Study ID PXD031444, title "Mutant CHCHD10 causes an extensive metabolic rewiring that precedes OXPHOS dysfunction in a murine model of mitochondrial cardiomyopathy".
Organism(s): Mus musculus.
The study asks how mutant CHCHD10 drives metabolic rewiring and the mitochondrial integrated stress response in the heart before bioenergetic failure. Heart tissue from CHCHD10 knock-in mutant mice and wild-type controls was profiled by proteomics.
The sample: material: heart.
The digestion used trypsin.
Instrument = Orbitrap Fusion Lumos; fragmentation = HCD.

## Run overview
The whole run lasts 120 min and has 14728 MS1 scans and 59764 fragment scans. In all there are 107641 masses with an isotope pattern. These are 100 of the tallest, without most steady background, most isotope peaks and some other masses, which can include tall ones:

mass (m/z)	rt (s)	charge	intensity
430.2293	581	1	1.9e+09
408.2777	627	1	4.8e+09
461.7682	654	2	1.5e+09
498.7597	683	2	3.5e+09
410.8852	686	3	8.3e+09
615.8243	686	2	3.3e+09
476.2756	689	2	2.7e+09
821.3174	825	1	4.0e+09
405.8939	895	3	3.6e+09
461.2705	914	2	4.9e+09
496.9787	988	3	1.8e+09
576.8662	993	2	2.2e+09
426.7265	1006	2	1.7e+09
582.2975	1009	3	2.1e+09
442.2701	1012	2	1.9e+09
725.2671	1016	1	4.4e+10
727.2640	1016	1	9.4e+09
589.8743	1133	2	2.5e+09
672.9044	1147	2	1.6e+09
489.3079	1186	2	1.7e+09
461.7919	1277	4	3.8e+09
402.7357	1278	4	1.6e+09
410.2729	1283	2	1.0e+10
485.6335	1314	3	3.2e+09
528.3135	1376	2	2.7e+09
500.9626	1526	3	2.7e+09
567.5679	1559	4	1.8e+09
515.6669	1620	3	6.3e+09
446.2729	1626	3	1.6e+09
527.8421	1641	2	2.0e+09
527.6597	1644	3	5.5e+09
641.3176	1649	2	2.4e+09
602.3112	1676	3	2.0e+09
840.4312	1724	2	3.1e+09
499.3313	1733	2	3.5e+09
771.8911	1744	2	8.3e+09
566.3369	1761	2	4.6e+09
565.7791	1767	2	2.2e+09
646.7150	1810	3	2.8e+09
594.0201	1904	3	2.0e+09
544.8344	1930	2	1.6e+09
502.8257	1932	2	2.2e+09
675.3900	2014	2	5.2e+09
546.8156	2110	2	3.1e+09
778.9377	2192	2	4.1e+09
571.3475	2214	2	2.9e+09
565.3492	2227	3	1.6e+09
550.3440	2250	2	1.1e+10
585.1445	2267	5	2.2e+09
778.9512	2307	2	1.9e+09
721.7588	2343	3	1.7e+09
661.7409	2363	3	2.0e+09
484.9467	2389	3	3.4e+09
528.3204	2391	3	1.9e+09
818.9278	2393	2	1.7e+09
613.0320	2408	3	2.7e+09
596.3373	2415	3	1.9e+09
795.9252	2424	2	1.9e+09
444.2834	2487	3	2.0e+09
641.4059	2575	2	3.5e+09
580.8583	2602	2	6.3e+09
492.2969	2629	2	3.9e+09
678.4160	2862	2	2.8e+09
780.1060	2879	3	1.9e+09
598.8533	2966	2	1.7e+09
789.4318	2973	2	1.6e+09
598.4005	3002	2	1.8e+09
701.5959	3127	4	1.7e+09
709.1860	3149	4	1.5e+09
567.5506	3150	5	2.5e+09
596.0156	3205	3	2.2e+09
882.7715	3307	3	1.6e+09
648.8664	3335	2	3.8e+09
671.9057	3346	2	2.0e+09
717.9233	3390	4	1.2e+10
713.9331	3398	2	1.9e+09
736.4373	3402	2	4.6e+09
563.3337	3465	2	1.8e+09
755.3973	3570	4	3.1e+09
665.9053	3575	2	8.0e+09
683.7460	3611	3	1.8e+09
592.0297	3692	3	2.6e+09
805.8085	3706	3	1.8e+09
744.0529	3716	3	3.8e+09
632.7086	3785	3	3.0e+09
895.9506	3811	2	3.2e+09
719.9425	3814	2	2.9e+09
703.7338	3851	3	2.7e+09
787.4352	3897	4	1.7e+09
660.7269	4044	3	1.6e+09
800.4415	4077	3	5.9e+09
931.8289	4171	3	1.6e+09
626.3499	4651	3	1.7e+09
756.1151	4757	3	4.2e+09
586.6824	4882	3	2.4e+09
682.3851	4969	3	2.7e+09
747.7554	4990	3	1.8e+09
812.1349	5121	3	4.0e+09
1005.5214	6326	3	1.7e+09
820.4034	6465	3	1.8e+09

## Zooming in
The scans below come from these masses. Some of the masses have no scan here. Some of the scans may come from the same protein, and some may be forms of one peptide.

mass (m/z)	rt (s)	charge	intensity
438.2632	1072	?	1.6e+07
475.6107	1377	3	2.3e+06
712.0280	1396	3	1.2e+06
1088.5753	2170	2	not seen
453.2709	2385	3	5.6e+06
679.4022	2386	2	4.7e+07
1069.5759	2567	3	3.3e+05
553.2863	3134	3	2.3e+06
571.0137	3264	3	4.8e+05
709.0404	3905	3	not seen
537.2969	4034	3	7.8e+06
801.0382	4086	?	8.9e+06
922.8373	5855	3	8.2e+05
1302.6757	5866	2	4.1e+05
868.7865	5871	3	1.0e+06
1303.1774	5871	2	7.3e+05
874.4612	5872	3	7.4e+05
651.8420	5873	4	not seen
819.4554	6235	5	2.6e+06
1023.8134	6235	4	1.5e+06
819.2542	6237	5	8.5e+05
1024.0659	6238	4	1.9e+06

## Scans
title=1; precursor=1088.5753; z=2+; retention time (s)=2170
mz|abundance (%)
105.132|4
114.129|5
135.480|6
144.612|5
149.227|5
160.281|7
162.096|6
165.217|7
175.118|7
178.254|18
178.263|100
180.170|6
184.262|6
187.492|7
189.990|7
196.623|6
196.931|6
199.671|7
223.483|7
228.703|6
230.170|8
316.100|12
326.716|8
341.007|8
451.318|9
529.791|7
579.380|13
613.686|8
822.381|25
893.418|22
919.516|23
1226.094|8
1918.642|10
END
Putative IDs:
* [TMTpro]-ADTDDAPVPAPAGDQK[TMTpro] - fairly high
Source protein: Nucleobindin-1 (Nucb1, Q02819)
Ion assignments: {"451.318": "y1", "579.380": "y2", "822.381": "b5", "893.418": "b6", "919.516": "y6"}

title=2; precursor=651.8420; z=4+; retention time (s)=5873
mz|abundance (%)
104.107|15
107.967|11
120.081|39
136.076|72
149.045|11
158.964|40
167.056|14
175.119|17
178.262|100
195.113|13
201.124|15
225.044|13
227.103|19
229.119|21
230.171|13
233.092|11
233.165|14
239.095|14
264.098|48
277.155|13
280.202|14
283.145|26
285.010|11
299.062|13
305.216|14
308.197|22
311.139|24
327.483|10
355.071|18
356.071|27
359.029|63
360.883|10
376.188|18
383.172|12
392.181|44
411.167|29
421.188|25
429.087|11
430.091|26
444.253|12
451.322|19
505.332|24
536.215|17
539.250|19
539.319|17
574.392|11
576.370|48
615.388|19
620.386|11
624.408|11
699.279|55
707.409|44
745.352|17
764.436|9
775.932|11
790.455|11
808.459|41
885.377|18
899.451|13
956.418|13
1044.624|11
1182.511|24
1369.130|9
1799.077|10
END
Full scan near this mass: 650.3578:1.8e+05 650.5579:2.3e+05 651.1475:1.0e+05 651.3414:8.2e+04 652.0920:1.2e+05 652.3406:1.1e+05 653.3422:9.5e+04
Putative IDs:
* [TMTpro]-SLAMTPPLPPLPEASVYDMDR - high
Source protein: Sorbin and SH3 domain containing 1 (Sorbs1, A0A5F8MPJ2)
Ion assignments: {"136.076": "imm Y", "175.119": "y1", "305.216": "intact tag", "308.197": "internal-PPL", "421.188": "y3", "505.332": "b2", "536.215": "y4", "576.370": "b3", "615.388": "internal-PPLPPL", "699.279": "y5", "707.409": "b4", "745.352": "y13++", "790.455": "b5-H2O", "808.459": "b5", "885.377": "y7", "956.418": "y8", "1182.511": "y10"}

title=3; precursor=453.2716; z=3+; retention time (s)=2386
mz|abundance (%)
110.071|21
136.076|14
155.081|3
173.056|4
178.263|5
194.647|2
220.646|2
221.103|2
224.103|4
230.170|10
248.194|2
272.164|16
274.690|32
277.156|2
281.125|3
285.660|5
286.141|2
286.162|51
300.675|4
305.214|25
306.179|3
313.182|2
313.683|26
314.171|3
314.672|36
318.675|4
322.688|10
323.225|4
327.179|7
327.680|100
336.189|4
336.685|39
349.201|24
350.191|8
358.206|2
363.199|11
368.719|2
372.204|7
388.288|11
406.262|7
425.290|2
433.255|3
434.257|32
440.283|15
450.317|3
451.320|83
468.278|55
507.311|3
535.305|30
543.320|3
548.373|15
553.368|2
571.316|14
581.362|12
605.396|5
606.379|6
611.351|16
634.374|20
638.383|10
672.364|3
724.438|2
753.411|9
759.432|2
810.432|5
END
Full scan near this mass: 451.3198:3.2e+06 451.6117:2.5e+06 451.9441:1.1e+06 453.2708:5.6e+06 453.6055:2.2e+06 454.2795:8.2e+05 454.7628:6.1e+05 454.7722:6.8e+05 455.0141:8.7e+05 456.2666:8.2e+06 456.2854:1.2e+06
Putative IDs:
* [TMTpro]-YLGDGPK[TMTpro] - high
Source protein: 26S proteasome regulatory subunit 4 (Psmc1, P62192)
Ion assignments: {"136.076": "imm Y", "274.690": "y2++", "286.141": "internal-LGD", "305.214": "intact tag", "440.283": "a1", "451.320": "y1", "468.278": "b1", "548.373": "y2", "553.368": "a2", "581.362": "b2", "605.396": "y3", "638.383": "b3", "753.411": "b4", "759.432": "y5-H2O", "810.432": "b5"}

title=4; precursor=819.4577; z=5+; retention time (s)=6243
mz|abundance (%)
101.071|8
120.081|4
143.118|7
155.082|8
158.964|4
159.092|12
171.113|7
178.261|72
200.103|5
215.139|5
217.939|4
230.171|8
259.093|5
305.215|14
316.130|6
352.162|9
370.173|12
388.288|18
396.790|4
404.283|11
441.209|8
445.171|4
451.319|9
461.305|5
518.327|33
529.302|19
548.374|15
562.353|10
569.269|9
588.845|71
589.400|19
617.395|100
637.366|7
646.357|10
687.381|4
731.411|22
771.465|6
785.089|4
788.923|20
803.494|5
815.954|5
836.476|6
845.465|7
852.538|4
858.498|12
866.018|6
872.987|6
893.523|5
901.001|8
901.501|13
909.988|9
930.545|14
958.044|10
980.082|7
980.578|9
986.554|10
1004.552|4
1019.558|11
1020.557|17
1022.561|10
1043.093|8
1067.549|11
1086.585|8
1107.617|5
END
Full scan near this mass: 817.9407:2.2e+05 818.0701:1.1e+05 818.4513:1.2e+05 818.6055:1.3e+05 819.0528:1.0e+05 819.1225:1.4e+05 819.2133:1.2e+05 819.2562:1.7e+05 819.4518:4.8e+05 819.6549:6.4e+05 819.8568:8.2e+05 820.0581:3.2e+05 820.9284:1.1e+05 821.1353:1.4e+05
Putative IDs:
* [TMTpro]-VNVPGSQAQLK[TMTpro]EVWEELDGLDPNRFNPK[TMTpro] as its M+1 isotope - high
Source protein: Nucleobindin-1 (Nucb1, Q02819)
Ion assignments: {"101.071": "imm Q", "120.081": "imm F", "143.118": "internal-GL-CO", "155.082": "internal-PG", "159.092": "imm W", "171.113": "internal-GL", "200.103": "internal-QA", "259.093": "internal-EE", "305.215": "intact tag", "316.130": "internal-WE", "370.173": "internal-PGSQ", "404.283": "b1", "441.209": "internal-PGSQA", "445.171": "internal-WEE", "451.319": "y1", "518.327": "b2", "548.374": "y2", "562.353": "internal-K[TMTpro]E", "569.269": "internal-PGSQAQ", "588.845": "y7++", "589.400": "a3", "617.395": "b3", "646.357": "y8++", "731.411": "y10++", "771.465": "b5", "788.923": "y11++", "803.494": "internal-QLK[TMTpro]E", "845.465": "y12++", "858.498": "b6", "866.018": "b11++", "909.988": "y13++", "930.545": "b12++", "980.082": "b13++", "980.578": "b13++ isotope", "986.554": "b7", "1067.549": "y15++"}

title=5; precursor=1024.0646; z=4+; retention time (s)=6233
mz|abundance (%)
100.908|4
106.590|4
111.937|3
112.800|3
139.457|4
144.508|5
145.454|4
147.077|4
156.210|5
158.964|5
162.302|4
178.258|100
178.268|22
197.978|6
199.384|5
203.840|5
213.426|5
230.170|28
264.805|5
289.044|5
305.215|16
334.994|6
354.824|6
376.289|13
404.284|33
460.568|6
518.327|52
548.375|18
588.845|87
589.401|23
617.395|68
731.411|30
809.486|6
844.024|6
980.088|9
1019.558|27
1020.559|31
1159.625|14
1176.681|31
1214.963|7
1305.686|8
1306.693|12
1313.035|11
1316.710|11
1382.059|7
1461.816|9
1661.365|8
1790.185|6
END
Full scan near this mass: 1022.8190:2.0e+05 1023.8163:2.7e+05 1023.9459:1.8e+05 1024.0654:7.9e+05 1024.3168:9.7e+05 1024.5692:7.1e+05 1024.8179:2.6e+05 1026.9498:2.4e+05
Putative IDs:
* [TMTpro]-VNVPGSQAQLK[TMTpro]EVWEELDGLDPNRFNPK[TMTpro] as its M+1 isotope - medium
* [TMTpro]-VNVPGSQ[Deamidated]AQLK[TMTpro]EVWEELDGLDPNRFNPK[TMTpro] - very low
* [TMTpro]-VNVPGSQAQ[Deamidated]LK[TMTpro]EVWEELDGLDPNRFNPK[TMTpro] - very low
Source protein: Nucleobindin-1 (Nucb1, Q02819)
Ion assignments (top candidate): {"305.215": "intact tag", "376.289": "a1", "404.284": "b1", "518.327": "b2", "548.375": "y2", "588.845": "y7++", "589.401": "a3", "617.395": "b3", "731.411": "y10++", "809.486": "y4", "980.088": "b13++", "1019.558": "precursor-NH3++++", "1176.681": "y7", "1461.816": "y10"}

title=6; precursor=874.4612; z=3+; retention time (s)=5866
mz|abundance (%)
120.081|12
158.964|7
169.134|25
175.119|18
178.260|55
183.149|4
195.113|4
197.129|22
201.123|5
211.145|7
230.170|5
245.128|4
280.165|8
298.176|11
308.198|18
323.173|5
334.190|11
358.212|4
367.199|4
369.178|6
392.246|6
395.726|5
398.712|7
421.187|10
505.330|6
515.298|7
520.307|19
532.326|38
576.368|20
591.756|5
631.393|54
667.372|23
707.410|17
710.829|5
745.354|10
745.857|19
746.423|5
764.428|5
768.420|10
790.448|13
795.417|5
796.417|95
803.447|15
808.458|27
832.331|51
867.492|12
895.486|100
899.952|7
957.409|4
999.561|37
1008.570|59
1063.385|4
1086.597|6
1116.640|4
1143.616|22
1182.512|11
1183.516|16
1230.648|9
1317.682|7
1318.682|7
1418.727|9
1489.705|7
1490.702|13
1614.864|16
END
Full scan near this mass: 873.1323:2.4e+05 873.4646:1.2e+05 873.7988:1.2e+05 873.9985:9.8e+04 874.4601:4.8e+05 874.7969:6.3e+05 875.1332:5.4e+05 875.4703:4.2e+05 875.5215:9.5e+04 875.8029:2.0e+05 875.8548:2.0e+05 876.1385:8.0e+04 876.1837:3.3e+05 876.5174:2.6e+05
Putative IDs:
* [TMTpro]-SLAMTP[Oxidation]PLPPLPEASVYDMDR as its M+1 isotope - very low
* [TMTpro]-SLAMTPP[Oxidation]LPPLPEASVYDMDR as its M+1 isotope - very low
Source protein: Sorbin and SH3 domain containing 1 (Sorbs1, A0A5F8MPJ2), if the peptide is right
Ion assignments (top candidate): {"175.119": "y1", "392.246": "b1", "421.187": "y3", "505.330": "b2", "576.368": "b3", "591.756": "y10++", "707.410": "b4", "745.354": "y13++", "745.857": "y13++ isotope", "790.448": "b5-H2O", "808.458": "b5", "1182.512": "y10", "1183.516": "y10 isotope", "1489.705": "y13", "1490.702": "y13 isotope"}

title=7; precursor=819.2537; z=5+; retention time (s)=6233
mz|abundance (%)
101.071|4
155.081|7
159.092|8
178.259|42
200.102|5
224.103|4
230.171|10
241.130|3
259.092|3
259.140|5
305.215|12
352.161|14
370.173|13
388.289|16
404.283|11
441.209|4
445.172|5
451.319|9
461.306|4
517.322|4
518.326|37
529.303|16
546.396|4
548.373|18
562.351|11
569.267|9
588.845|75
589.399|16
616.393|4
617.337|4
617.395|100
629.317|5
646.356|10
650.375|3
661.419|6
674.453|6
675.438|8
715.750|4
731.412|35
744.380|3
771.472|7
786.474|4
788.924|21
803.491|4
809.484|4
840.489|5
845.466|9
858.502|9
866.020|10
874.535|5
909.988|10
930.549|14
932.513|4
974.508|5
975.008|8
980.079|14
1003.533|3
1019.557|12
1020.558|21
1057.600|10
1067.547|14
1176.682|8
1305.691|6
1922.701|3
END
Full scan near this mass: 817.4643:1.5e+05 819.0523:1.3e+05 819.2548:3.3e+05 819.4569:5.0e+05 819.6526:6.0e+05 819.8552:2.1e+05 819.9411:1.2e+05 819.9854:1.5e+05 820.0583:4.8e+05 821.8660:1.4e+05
Putative IDs:
* [TMTpro]-VNVPGSQAQLK[TMTpro]EVWEELDGLDPNRFNPK[TMTpro] - high
Source protein: Nucleobindin-1 (Nucb1, Q02819)
Ion assignments: {"101.071": "imm Q", "155.081": "internal-PG", "159.092": "imm W", "200.102": "internal-QA", "259.092": "internal-EE", "305.215": "intact tag", "370.173": "internal-PGSQ", "404.283": "b1", "441.209": "internal-PGSQA", "445.172": "internal-WEE", "451.319": "y1", "518.326": "b2", "546.396": "internal-LK[TMTpro]", "548.373": "y2", "562.351": "internal-K[TMTpro]E", "569.267": "internal-PGSQAQ", "588.845": "y7++", "589.399": "a3", "617.395": "b3", "629.317": "internal-PNRFN", "646.356": "y8++", "661.419": "internal-K[TMTpro]EV", "674.453": "internal-QLK[TMTpro]", "675.438": "internal-LK[TMTpro]E", "731.412": "y10++", "771.472": "b5", "788.924": "y11++", "803.491": "internal-QLK[TMTpro]E", "809.484": "y4", "840.489": "b6-H2O", "845.466": "y12++", "858.502": "b6", "866.020": "b11++", "909.988": "y13++", "930.549": "b12++", "974.508": "y14++", "975.008": "y14++ isotope", "980.079": "b13++", "1057.600": "b8", "1067.547": "y15++", "1176.682": "y7"}

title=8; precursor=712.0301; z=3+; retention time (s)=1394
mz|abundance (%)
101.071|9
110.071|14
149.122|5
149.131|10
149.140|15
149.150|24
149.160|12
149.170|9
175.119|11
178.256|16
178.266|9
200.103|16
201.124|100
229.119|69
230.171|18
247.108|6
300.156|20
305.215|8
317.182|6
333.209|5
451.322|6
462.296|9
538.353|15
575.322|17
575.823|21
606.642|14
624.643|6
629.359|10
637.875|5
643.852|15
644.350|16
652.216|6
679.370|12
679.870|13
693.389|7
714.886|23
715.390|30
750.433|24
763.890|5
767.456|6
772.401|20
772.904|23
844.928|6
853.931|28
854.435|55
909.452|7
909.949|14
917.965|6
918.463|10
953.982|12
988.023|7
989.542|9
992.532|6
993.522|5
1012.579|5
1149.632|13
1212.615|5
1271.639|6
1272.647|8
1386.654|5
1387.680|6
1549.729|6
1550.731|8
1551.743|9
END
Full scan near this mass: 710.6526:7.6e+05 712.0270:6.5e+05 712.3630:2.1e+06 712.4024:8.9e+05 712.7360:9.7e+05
Putative IDs:
* DLAQYDAAHHEEFK[TMTpro]R - high
Source protein: Nucleobindin-1 (Nucb1, Q02819)
Ion assignments: {"101.071": "imm Q", "110.071": "imm H", "175.119": "y1", "200.103": "internal-AQ", "201.124": "a2", "229.119": "b2", "300.156": "b3", "305.215": "intact tag", "575.322": "y6++", "575.823": "y6++ isotope", "643.852": "y7++", "644.350": "y7++ isotope", "679.370": "y8++", "679.870": "y8++ isotope", "714.886": "y9++", "715.390": "y9++ isotope", "763.890": "y10-NH3++", "772.401": "y10++", "772.904": "y10++ isotope", "844.928": "y11-H2O++", "853.931": "y11++", "854.435": "y11++ isotope", "909.452": "y12-NH3++", "909.949": "y12-NH3++ isotope", "917.965": "y12++", "918.463": "y12++ isotope", "1012.579": "y5", "1149.632": "y6"}

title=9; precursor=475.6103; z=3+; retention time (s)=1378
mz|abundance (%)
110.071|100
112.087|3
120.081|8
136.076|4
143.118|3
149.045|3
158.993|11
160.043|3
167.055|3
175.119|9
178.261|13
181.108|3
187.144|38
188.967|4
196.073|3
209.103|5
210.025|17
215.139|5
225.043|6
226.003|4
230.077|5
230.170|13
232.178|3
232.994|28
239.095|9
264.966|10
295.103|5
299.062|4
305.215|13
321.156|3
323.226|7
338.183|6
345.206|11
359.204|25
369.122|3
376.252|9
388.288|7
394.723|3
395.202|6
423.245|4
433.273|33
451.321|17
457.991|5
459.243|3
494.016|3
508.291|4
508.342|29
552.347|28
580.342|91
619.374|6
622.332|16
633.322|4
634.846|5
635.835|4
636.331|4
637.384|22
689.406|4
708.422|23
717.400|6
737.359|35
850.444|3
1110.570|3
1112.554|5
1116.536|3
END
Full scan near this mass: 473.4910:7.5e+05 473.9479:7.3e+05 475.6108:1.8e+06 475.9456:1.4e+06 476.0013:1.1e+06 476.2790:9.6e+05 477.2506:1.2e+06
Putative IDs:
* [TMTpro]-AGFHAEGK[TMTpro] - high
Source protein: Leucine-rich repeat-containing protein 40 (Lrrc40, Q9CRC8)
Ion assignments: {"110.071": "imm H", "120.081": "imm F", "181.108": "internal-HA-CO", "209.103": "internal-HA", "305.215": "intact tag", "359.204": "b4++", "376.252": "b1", "394.723": "b5++", "423.245": "y5++", "433.273": "b2", "451.321": "y1", "459.243": "b6++", "508.342": "y2", "552.347": "a3", "580.342": "b3", "619.374": "y3-H2O", "637.384": "y3", "689.406": "a4", "708.422": "y4", "717.400": "b4"}

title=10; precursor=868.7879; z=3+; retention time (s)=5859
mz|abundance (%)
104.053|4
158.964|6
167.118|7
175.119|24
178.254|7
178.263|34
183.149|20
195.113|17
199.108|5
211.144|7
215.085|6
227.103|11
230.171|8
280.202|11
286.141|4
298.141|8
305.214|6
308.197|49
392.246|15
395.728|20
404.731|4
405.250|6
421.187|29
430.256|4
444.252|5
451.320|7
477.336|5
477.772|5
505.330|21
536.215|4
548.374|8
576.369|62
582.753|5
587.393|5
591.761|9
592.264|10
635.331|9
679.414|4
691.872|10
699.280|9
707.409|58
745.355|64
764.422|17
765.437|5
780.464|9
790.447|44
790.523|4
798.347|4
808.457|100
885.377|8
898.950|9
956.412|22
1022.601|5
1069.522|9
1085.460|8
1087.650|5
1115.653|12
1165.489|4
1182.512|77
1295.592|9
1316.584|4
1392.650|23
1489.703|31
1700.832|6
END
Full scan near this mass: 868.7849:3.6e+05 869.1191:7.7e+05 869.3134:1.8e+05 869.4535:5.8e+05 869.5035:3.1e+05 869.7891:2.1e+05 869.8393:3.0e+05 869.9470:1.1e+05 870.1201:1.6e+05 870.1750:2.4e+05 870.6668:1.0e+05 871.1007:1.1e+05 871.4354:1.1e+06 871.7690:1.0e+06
The same neutral mass as scan 2, at another charge and at about the same time. Shared peaks include that scan's y1, y3, y4, y5, y7, y8, y10 and y13++.
Putative IDs:
* [TMTpro]-SLAMTPPLPPLPEASVYDMDR - high
Source protein: Sorbin and SH3 domain containing 1 (Sorbs1, A0A5F8MPJ2)
Ion assignments: {"104.053": "imm M", "167.118": "internal-PP-CO", "175.119": "y1", "183.149": "internal-PL-CO", "195.113": "internal-PP", "199.108": "internal-TP", "211.144": "internal-PL", "227.103": "internal-PE", "298.141": "internal-PEA", "305.214": "intact tag", "308.197": "internal-PPL", "392.246": "b1", "405.250": "internal-PPLP", "421.187": "y3", "477.336": "a2", "505.330": "b2", "536.215": "y4", "548.374": "a3", "576.369": "b3", "582.753": "y10-H2O++", "591.761": "y10++", "592.264": "y10++ isotope", "679.414": "a4", "699.280": "y5", "707.409": "b4", "745.355": "y13++", "780.464": "a5", "790.447": "b5-H2O", "798.347": "y6", "808.457": "b5", "885.377": "y7", "898.950": "y16++", "956.412": "y8", "1085.460": "y9", "1087.650": "a8", "1115.653": "b8", "1165.489": "y10-NH3", "1182.512": "y10", "1295.592": "y11", "1392.650": "y12", "1489.703": "y13"}

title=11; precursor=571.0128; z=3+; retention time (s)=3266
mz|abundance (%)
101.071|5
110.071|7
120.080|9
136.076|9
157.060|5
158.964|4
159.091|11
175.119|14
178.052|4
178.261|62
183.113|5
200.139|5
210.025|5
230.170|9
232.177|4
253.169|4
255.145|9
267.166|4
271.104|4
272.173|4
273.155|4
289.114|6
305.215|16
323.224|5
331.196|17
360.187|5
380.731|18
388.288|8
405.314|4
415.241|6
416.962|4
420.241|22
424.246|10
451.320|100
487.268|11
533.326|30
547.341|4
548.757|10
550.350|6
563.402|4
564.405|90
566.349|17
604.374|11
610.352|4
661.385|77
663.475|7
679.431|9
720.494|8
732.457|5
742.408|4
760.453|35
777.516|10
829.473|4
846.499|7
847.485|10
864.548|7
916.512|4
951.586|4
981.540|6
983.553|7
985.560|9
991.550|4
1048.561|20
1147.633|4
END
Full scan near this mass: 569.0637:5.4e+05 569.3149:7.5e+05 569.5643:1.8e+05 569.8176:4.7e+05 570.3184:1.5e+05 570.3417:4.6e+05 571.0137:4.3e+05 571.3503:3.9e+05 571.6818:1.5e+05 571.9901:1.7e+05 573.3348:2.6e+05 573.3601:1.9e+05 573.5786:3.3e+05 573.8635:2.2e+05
Putative IDs:
* [TMTpro]-DIQVSSGGVLK[TMTpro] - high
Source protein: Ectonucleoside triphosphate diphosphohydrolase 1 (Entpd1, P55772)
Ion assignments: {"101.071": "imm Q", "289.114": "internal-SSGG", "305.215": "intact tag", "420.241": "b1", "451.320": "y1", "533.326": "b2", "564.405": "y2", "661.385": "b3", "663.475": "y3", "720.494": "y4", "732.457": "a4", "760.453": "b4", "777.516": "y5", "829.473": "b5-H2O", "847.485": "b5", "864.548": "y6", "916.512": "b6-H2O", "951.586": "y7", "1048.561": "b8", "1147.633": "b9"}

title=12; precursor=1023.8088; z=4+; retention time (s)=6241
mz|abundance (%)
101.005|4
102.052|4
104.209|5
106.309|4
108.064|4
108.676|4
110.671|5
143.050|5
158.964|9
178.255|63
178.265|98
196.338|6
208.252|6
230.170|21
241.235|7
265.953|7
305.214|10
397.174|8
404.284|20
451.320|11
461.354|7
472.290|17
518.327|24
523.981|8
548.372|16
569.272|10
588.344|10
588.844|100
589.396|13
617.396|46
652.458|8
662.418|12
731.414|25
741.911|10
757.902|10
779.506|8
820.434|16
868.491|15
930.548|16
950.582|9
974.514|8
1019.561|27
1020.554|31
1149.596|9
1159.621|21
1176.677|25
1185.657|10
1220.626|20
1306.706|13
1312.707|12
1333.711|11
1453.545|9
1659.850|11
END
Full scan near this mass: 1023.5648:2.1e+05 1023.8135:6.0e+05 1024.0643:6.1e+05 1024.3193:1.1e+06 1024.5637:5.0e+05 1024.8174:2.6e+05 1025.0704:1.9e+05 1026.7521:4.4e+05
Same neutral mass as scan 7, at another charge and at about the same time. Recurring here: scan 7's b3, b12++, y1, y2, y7, y7++, y10++ and y14++.
Putative IDs:
* [TMTpro]-VNVPGSQAQLK[TMTpro]EVWEELDGLDPNRFNPK[TMTpro] - fairly high
Source protein: Nucleobindin-1 (Nucb1, Q02819)
Ion assignments: {"305.214": "intact tag", "404.284": "b1", "451.320": "y1", "518.327": "b2", "548.372": "y2", "569.272": "internal-PGSQAQ", "588.844": "y7++", "589.396": "a3", "617.396": "b3", "662.418": "y3", "731.414": "y10++", "930.548": "b12++", "974.514": "y14++", "1019.561": "precursor-NH3++++", "1176.677": "y7", "1185.657": "b9"}

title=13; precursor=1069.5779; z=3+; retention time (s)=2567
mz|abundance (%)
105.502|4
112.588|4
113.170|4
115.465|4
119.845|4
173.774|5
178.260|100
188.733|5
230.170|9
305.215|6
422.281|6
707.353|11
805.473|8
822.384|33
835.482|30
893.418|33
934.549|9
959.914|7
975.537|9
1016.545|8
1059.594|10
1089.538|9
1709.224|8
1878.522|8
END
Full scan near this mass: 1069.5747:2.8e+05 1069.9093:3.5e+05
Putative IDs:
* [TMTpro]-ADTDDAPVPAPAGDQK[TMTpro]DVPASEK[TMTpro] - fairly high
Source protein: Nucleobindin-1 (Nucb1, Q02819)
Ion assignments: {"305.215": "intact tag", "707.353": "b4", "805.473": "y9++", "822.384": "b5", "835.482": "y5", "893.418": "b6", "934.549": "y6", "975.537": "y13++", "1059.594": "y15++", "1089.538": "b8"}

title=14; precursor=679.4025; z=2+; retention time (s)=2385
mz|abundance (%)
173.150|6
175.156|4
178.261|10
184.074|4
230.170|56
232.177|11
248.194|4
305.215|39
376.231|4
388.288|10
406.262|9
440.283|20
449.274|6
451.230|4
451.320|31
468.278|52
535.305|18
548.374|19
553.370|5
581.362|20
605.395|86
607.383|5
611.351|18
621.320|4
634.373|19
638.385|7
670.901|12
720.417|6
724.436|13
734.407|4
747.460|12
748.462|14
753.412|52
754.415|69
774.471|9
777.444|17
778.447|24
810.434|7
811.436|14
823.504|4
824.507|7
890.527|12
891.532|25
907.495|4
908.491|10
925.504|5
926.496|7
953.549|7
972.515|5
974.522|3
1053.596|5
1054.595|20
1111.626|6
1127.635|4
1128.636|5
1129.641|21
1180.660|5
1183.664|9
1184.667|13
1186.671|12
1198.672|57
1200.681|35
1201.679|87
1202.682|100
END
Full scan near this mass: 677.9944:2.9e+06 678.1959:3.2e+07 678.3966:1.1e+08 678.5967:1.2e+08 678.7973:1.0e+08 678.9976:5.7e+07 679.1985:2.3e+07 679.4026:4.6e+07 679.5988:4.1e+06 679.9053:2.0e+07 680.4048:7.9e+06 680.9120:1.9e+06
The same neutral mass as scan 3, at another charge and at about the same time. The peaks in common include scan 3's b1, b2, b3, b4, b5, y1, y2 and y3.
Putative IDs:
* [TMTpro]-YLGDGPK[TMTpro] - high
Source protein: 26S proteasome regulatory subunit 4 (Psmc1, P62192)
Ion assignments: {"305.215": "intact tag", "440.283": "a1", "451.320": "y1", "468.278": "b1", "548.374": "y2", "553.370": "a2", "581.362": "b2", "605.395": "y3", "638.385": "b3", "720.417": "y4", "753.412": "b4", "777.444": "y5", "810.434": "b5", "890.527": "y6"}

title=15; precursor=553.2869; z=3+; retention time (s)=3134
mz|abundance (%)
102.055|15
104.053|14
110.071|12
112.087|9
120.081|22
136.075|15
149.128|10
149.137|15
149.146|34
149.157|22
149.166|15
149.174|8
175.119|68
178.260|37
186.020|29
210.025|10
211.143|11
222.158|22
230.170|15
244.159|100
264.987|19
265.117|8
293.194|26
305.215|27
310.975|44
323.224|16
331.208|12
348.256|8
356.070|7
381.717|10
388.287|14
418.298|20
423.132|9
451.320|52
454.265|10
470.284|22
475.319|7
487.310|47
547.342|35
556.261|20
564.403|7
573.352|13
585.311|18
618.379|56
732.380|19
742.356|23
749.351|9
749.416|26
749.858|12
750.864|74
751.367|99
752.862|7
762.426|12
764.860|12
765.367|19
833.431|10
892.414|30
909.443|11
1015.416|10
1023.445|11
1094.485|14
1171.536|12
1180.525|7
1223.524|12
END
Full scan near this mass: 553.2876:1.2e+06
Putative IDs:
* [TMTpro]-LEAMC[Carbamidomethyl]FDGVRR - high
Source protein: Eukaryotic translation initiation factor 1A (Eif1a, Q60872)
Ion assignments: {"102.055": "imm E", "104.053": "imm M", "112.087": "imm R-NH3", "120.081": "imm F", "175.119": "y1", "244.159": "y4++", "305.215": "intact tag", "418.298": "b1", "423.132": "internal-C[Carbamidomethyl]FD", "470.284": "y4-NH3", "487.310": "y4", "547.342": "b2", "556.261": "y9++", "585.311": "y5-NH3", "618.379": "b3", "732.380": "y6-NH3", "749.416": "b4", "892.414": "y7-NH3", "909.443": "b5", "1023.445": "y8-NH3", "1094.485": "y9-NH3", "1171.536": "b7", "1223.524": "y10-NH3"}

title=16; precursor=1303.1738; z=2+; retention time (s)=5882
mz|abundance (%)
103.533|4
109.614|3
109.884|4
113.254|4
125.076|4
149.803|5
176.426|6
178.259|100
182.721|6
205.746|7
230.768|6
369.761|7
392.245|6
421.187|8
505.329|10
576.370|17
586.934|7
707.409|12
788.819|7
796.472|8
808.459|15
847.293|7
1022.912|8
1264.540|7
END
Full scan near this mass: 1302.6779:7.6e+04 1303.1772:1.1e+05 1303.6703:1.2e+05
Putative IDs:
* [TMTpro]-SLAMTPPLPPLPEASVYDMDR as its M+1 isotope - fairly high
Source protein: Sorbin and SH3 domain containing 1 (Sorbs1, A0A5F8MPJ2)
Ion assignments: {"392.245": "b1", "421.187": "y3", "505.329": "b2", "576.370": "b3", "707.409": "b4", "808.459": "b5"}

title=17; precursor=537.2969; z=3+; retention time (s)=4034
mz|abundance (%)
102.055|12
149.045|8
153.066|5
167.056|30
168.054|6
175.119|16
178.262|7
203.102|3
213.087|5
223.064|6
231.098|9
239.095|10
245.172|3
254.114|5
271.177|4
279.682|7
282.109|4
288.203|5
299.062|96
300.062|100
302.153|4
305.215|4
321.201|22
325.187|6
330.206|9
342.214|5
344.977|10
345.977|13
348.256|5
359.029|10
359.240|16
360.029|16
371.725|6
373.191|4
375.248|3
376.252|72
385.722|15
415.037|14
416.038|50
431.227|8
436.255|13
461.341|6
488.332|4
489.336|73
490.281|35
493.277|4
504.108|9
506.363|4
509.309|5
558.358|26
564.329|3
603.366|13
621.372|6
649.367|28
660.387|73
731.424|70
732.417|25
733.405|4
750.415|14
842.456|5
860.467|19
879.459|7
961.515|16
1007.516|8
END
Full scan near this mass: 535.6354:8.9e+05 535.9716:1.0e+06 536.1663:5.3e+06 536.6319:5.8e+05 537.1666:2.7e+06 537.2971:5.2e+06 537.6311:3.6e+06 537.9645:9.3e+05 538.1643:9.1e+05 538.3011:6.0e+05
Putative IDs:
* [TMTpro]-AIC[Carbamidomethyl]TEAGLMALR - high
Source protein: 26S proteasome regulatory subunit 4 (Psmc1, P62192)
Ion assignments: {"102.055": "imm E", "175.119": "y1", "203.102": "internal-TE-CO", "213.087": "internal-TE-H2O", "231.098": "internal-TE", "271.177": "y2-NH3", "288.203": "y2", "302.153": "internal-GLM", "305.215": "intact tag", "342.214": "y3-NH3", "348.256": "a1", "359.240": "y3", "373.191": "internal-AGLM", "376.252": "b1", "461.341": "a2", "489.336": "b2", "490.281": "y4", "603.366": "y5", "621.372": "a3", "649.367": "b3", "660.387": "y6", "731.424": "y7", "750.415": "b4", "842.456": "y8-H2O", "860.467": "y8", "879.459": "b5", "961.515": "y9", "1007.516": "b7"}

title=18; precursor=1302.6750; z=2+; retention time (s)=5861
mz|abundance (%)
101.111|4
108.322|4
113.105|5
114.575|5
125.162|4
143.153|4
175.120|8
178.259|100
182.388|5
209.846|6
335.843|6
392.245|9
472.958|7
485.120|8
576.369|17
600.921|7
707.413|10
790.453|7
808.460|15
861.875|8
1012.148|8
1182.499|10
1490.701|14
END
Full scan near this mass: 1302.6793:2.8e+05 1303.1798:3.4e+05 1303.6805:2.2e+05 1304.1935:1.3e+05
The same neutral mass as scan 2, at another charge and at about the same time. Recurring here: scan 2's b3, b4, b5, y1 and y10.
Putative IDs:
* [TMTpro]-SLAMTPPLPPLPEASVYDMDR - fairly high
Source protein: Sorbin and SH3 domain containing 1 (Sorbs1, A0A5F8MPJ2)
Ion assignments: {"175.120": "y1", "392.245": "b1", "576.369": "b3", "707.413": "b4", "790.453": "b5-H2O", "808.460": "b5", "1182.499": "y10"}

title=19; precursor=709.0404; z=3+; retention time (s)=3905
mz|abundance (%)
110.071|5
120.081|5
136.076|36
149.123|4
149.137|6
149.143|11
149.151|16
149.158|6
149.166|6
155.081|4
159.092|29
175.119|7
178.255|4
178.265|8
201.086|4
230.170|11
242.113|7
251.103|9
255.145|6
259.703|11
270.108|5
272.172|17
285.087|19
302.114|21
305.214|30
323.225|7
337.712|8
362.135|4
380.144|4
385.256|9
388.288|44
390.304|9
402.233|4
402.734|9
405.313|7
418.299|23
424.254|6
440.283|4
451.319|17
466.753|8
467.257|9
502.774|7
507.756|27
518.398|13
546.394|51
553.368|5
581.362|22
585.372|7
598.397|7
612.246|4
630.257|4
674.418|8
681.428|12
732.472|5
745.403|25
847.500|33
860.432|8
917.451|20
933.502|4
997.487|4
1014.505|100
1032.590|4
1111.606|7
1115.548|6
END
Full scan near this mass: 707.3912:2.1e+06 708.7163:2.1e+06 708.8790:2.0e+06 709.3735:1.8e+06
Putative IDs:
* K[TMTpro]IWDYTPGDC[Carbamidomethyl]SILPR - high
Source protein: Sorbin and SH3 domain containing 1 (Sorbs1, A0A5F8MPJ2)
Ion assignments: {"136.076": "imm Y", "155.081": "internal-PG", "159.092": "imm W", "175.119": "y1", "255.145": "y2-NH3", "270.108": "internal-PGD", "272.172": "y2", "302.114": "internal-WD", "305.214": "intact tag", "362.135": "internal-DYT-H2O", "380.144": "internal-DYT", "385.256": "y3", "405.313": "a1", "424.254": "b4++", "507.756": "y9++", "518.398": "a2", "546.394": "b2", "585.372": "y5", "630.257": "internal-PGDC[Carbamidomethyl]SI", "732.472": "b3", "745.403": "y6", "847.500": "b4", "860.432": "y7", "917.451": "y8", "997.487": "y9-NH3", "1014.505": "y9", "1111.606": "b6", "1115.548": "y10"}

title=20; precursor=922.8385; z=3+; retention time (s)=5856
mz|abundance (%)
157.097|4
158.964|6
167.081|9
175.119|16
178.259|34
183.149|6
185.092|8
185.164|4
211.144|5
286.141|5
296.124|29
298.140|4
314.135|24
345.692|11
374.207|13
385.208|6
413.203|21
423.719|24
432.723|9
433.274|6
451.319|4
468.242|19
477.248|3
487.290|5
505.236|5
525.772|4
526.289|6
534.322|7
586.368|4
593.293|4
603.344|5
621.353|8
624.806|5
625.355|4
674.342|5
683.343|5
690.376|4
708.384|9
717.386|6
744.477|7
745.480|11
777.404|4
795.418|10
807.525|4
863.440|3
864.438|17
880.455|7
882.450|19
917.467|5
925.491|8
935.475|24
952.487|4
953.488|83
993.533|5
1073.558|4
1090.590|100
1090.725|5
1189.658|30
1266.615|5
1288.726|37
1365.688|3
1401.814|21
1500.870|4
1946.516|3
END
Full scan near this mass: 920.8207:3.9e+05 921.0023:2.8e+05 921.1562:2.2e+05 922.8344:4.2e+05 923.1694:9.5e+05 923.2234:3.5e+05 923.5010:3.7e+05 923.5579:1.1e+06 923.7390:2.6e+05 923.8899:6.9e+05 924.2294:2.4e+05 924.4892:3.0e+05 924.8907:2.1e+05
Putative IDs:
* [TMTpro]-GATSSSSAPSEVIVVPLYLVNTDR - high
Source protein: Sorbin and SH3 domain containing 1 (Sorbs1, A0A5F8MPJ2)
Ion assignments: {"157.097": "internal-PS-CO", "167.081": "internal-PS-H2O", "175.119": "y1", "183.149": "internal-PL-CO", "185.092": "internal-PS", "211.144": "internal-PL", "296.124": "internal-PSE-H2O", "314.135": "internal-PSE", "374.207": "internal-PLY", "413.203": "internal-PSEV", "433.274": "b2", "487.290": "internal-PLYL", "505.236": "y4", "526.289": "internal-PSEVI", "534.322": "b3", "603.344": "b4-H2O", "621.353": "b4", "625.355": "internal-PSEVIV", "690.376": "b5-H2O", "708.384": "b5", "717.386": "y6", "777.404": "b6-H2O", "795.418": "b6", "864.438": "b7-H2O", "880.455": "y7", "882.450": "b7", "925.491": "a8", "935.475": "b8-H2O", "953.488": "b8", "993.533": "y8", "1090.590": "y9", "1189.658": "y10", "1266.615": "b11", "1288.726": "y11", "1365.688": "b12", "1401.814": "y12", "1500.870": "y13"}

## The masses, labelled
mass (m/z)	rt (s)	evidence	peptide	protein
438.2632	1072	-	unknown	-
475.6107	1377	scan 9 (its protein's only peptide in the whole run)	[TMTpro]-AGFHAEGK[TMTpro]	Lrrc40 (rests on one peptide)
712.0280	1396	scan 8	DLAQYDAAHHEEFK[TMTpro]R	Nucb1
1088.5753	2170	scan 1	[TMTpro]-ADTDDAPVPAPAGDQK[TMTpro]	Nucb1
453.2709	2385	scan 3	[TMTpro]-YLGDGPK[TMTpro]	Psmc1
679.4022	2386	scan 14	[TMTpro]-YLGDGPK[TMTpro]	Psmc1
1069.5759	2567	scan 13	[TMTpro]-ADTDDAPVPAPAGDQK[TMTpro]DVPASEK[TMTpro]	Nucb1
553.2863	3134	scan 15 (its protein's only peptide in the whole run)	[TMTpro]-LEAMC[Carbamidomethyl]FDGVRR	Eif1a (rests on one peptide)
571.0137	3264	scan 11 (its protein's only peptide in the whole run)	[TMTpro]-DIQVSSGGVLK[TMTpro]	Entpd1 (rests on one peptide)
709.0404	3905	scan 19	K[TMTpro]IWDYTPGDC[Carbamidomethyl]SILPR	Sorbs1
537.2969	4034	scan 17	[TMTpro]-AIC[Carbamidomethyl]TEAGLMALR	Psmc1
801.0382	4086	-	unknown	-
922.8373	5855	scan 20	[TMTpro]-GATSSSSAPSEVIVVPLYLVNTDR	Sorbs1
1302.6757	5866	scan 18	[TMTpro]-SLAMTPPLPPLPEASVYDMDR	Sorbs1
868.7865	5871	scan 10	[TMTpro]-SLAMTPPLPPLPEASVYDMDR	Sorbs1
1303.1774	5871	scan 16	[TMTpro]-SLAMTPPLPPLPEASVYDMDR as its M+1 isotope	Sorbs1
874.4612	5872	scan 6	[TMTpro]-SLAMTP[Oxidation]PLPPLPEASVYDMDR as its M+1 isotope (only a guess)	Sorbs1, if the peptide is right
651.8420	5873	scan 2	[TMTpro]-SLAMTPPLPPLPEASVYDMDR	Sorbs1
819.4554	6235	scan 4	[TMTpro]-VNVPGSQAQLK[TMTpro]EVWEELDGLDPNRFNPK[TMTpro] as its M+1 isotope	Nucb1
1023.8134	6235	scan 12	[TMTpro]-VNVPGSQAQLK[TMTpro]EVWEELDGLDPNRFNPK[TMTpro]	Nucb1
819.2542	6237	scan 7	[TMTpro]-VNVPGSQAQLK[TMTpro]EVWEELDGLDPNRFNPK[TMTpro]	Nucb1
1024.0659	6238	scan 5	[TMTpro]-VNVPGSQAQLK[TMTpro]EVWEELDGLDPNRFNPK[TMTpro] as its M+1 isotope (uncertain)	Nucb1

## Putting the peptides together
- Scans 1, 4, 5, 7, 8, 12 and 13: 4 peptides of Nucleobindin-1 (Nucb1, Q02819). These scans cover residues 163-177, 218-245 and 420-442 of its 459 residues.
- Scans 2, 10, 16, 18, 19 and 20: 3 peptides of Sorbin and SH3 domain containing 1 (Sorbs1, A0A5F8MPJ2). These scans cover residues 108-131, 543-557 and 904-924 of its 1189 residues. Scan 6 may belong here too.
- Scans 3, 14 and 17: 2 peptides of 26S proteasome regulatory subunit 4 (Psmc1, P62192). These scans cover residues 259-265 and 397-408 of its 440 residues.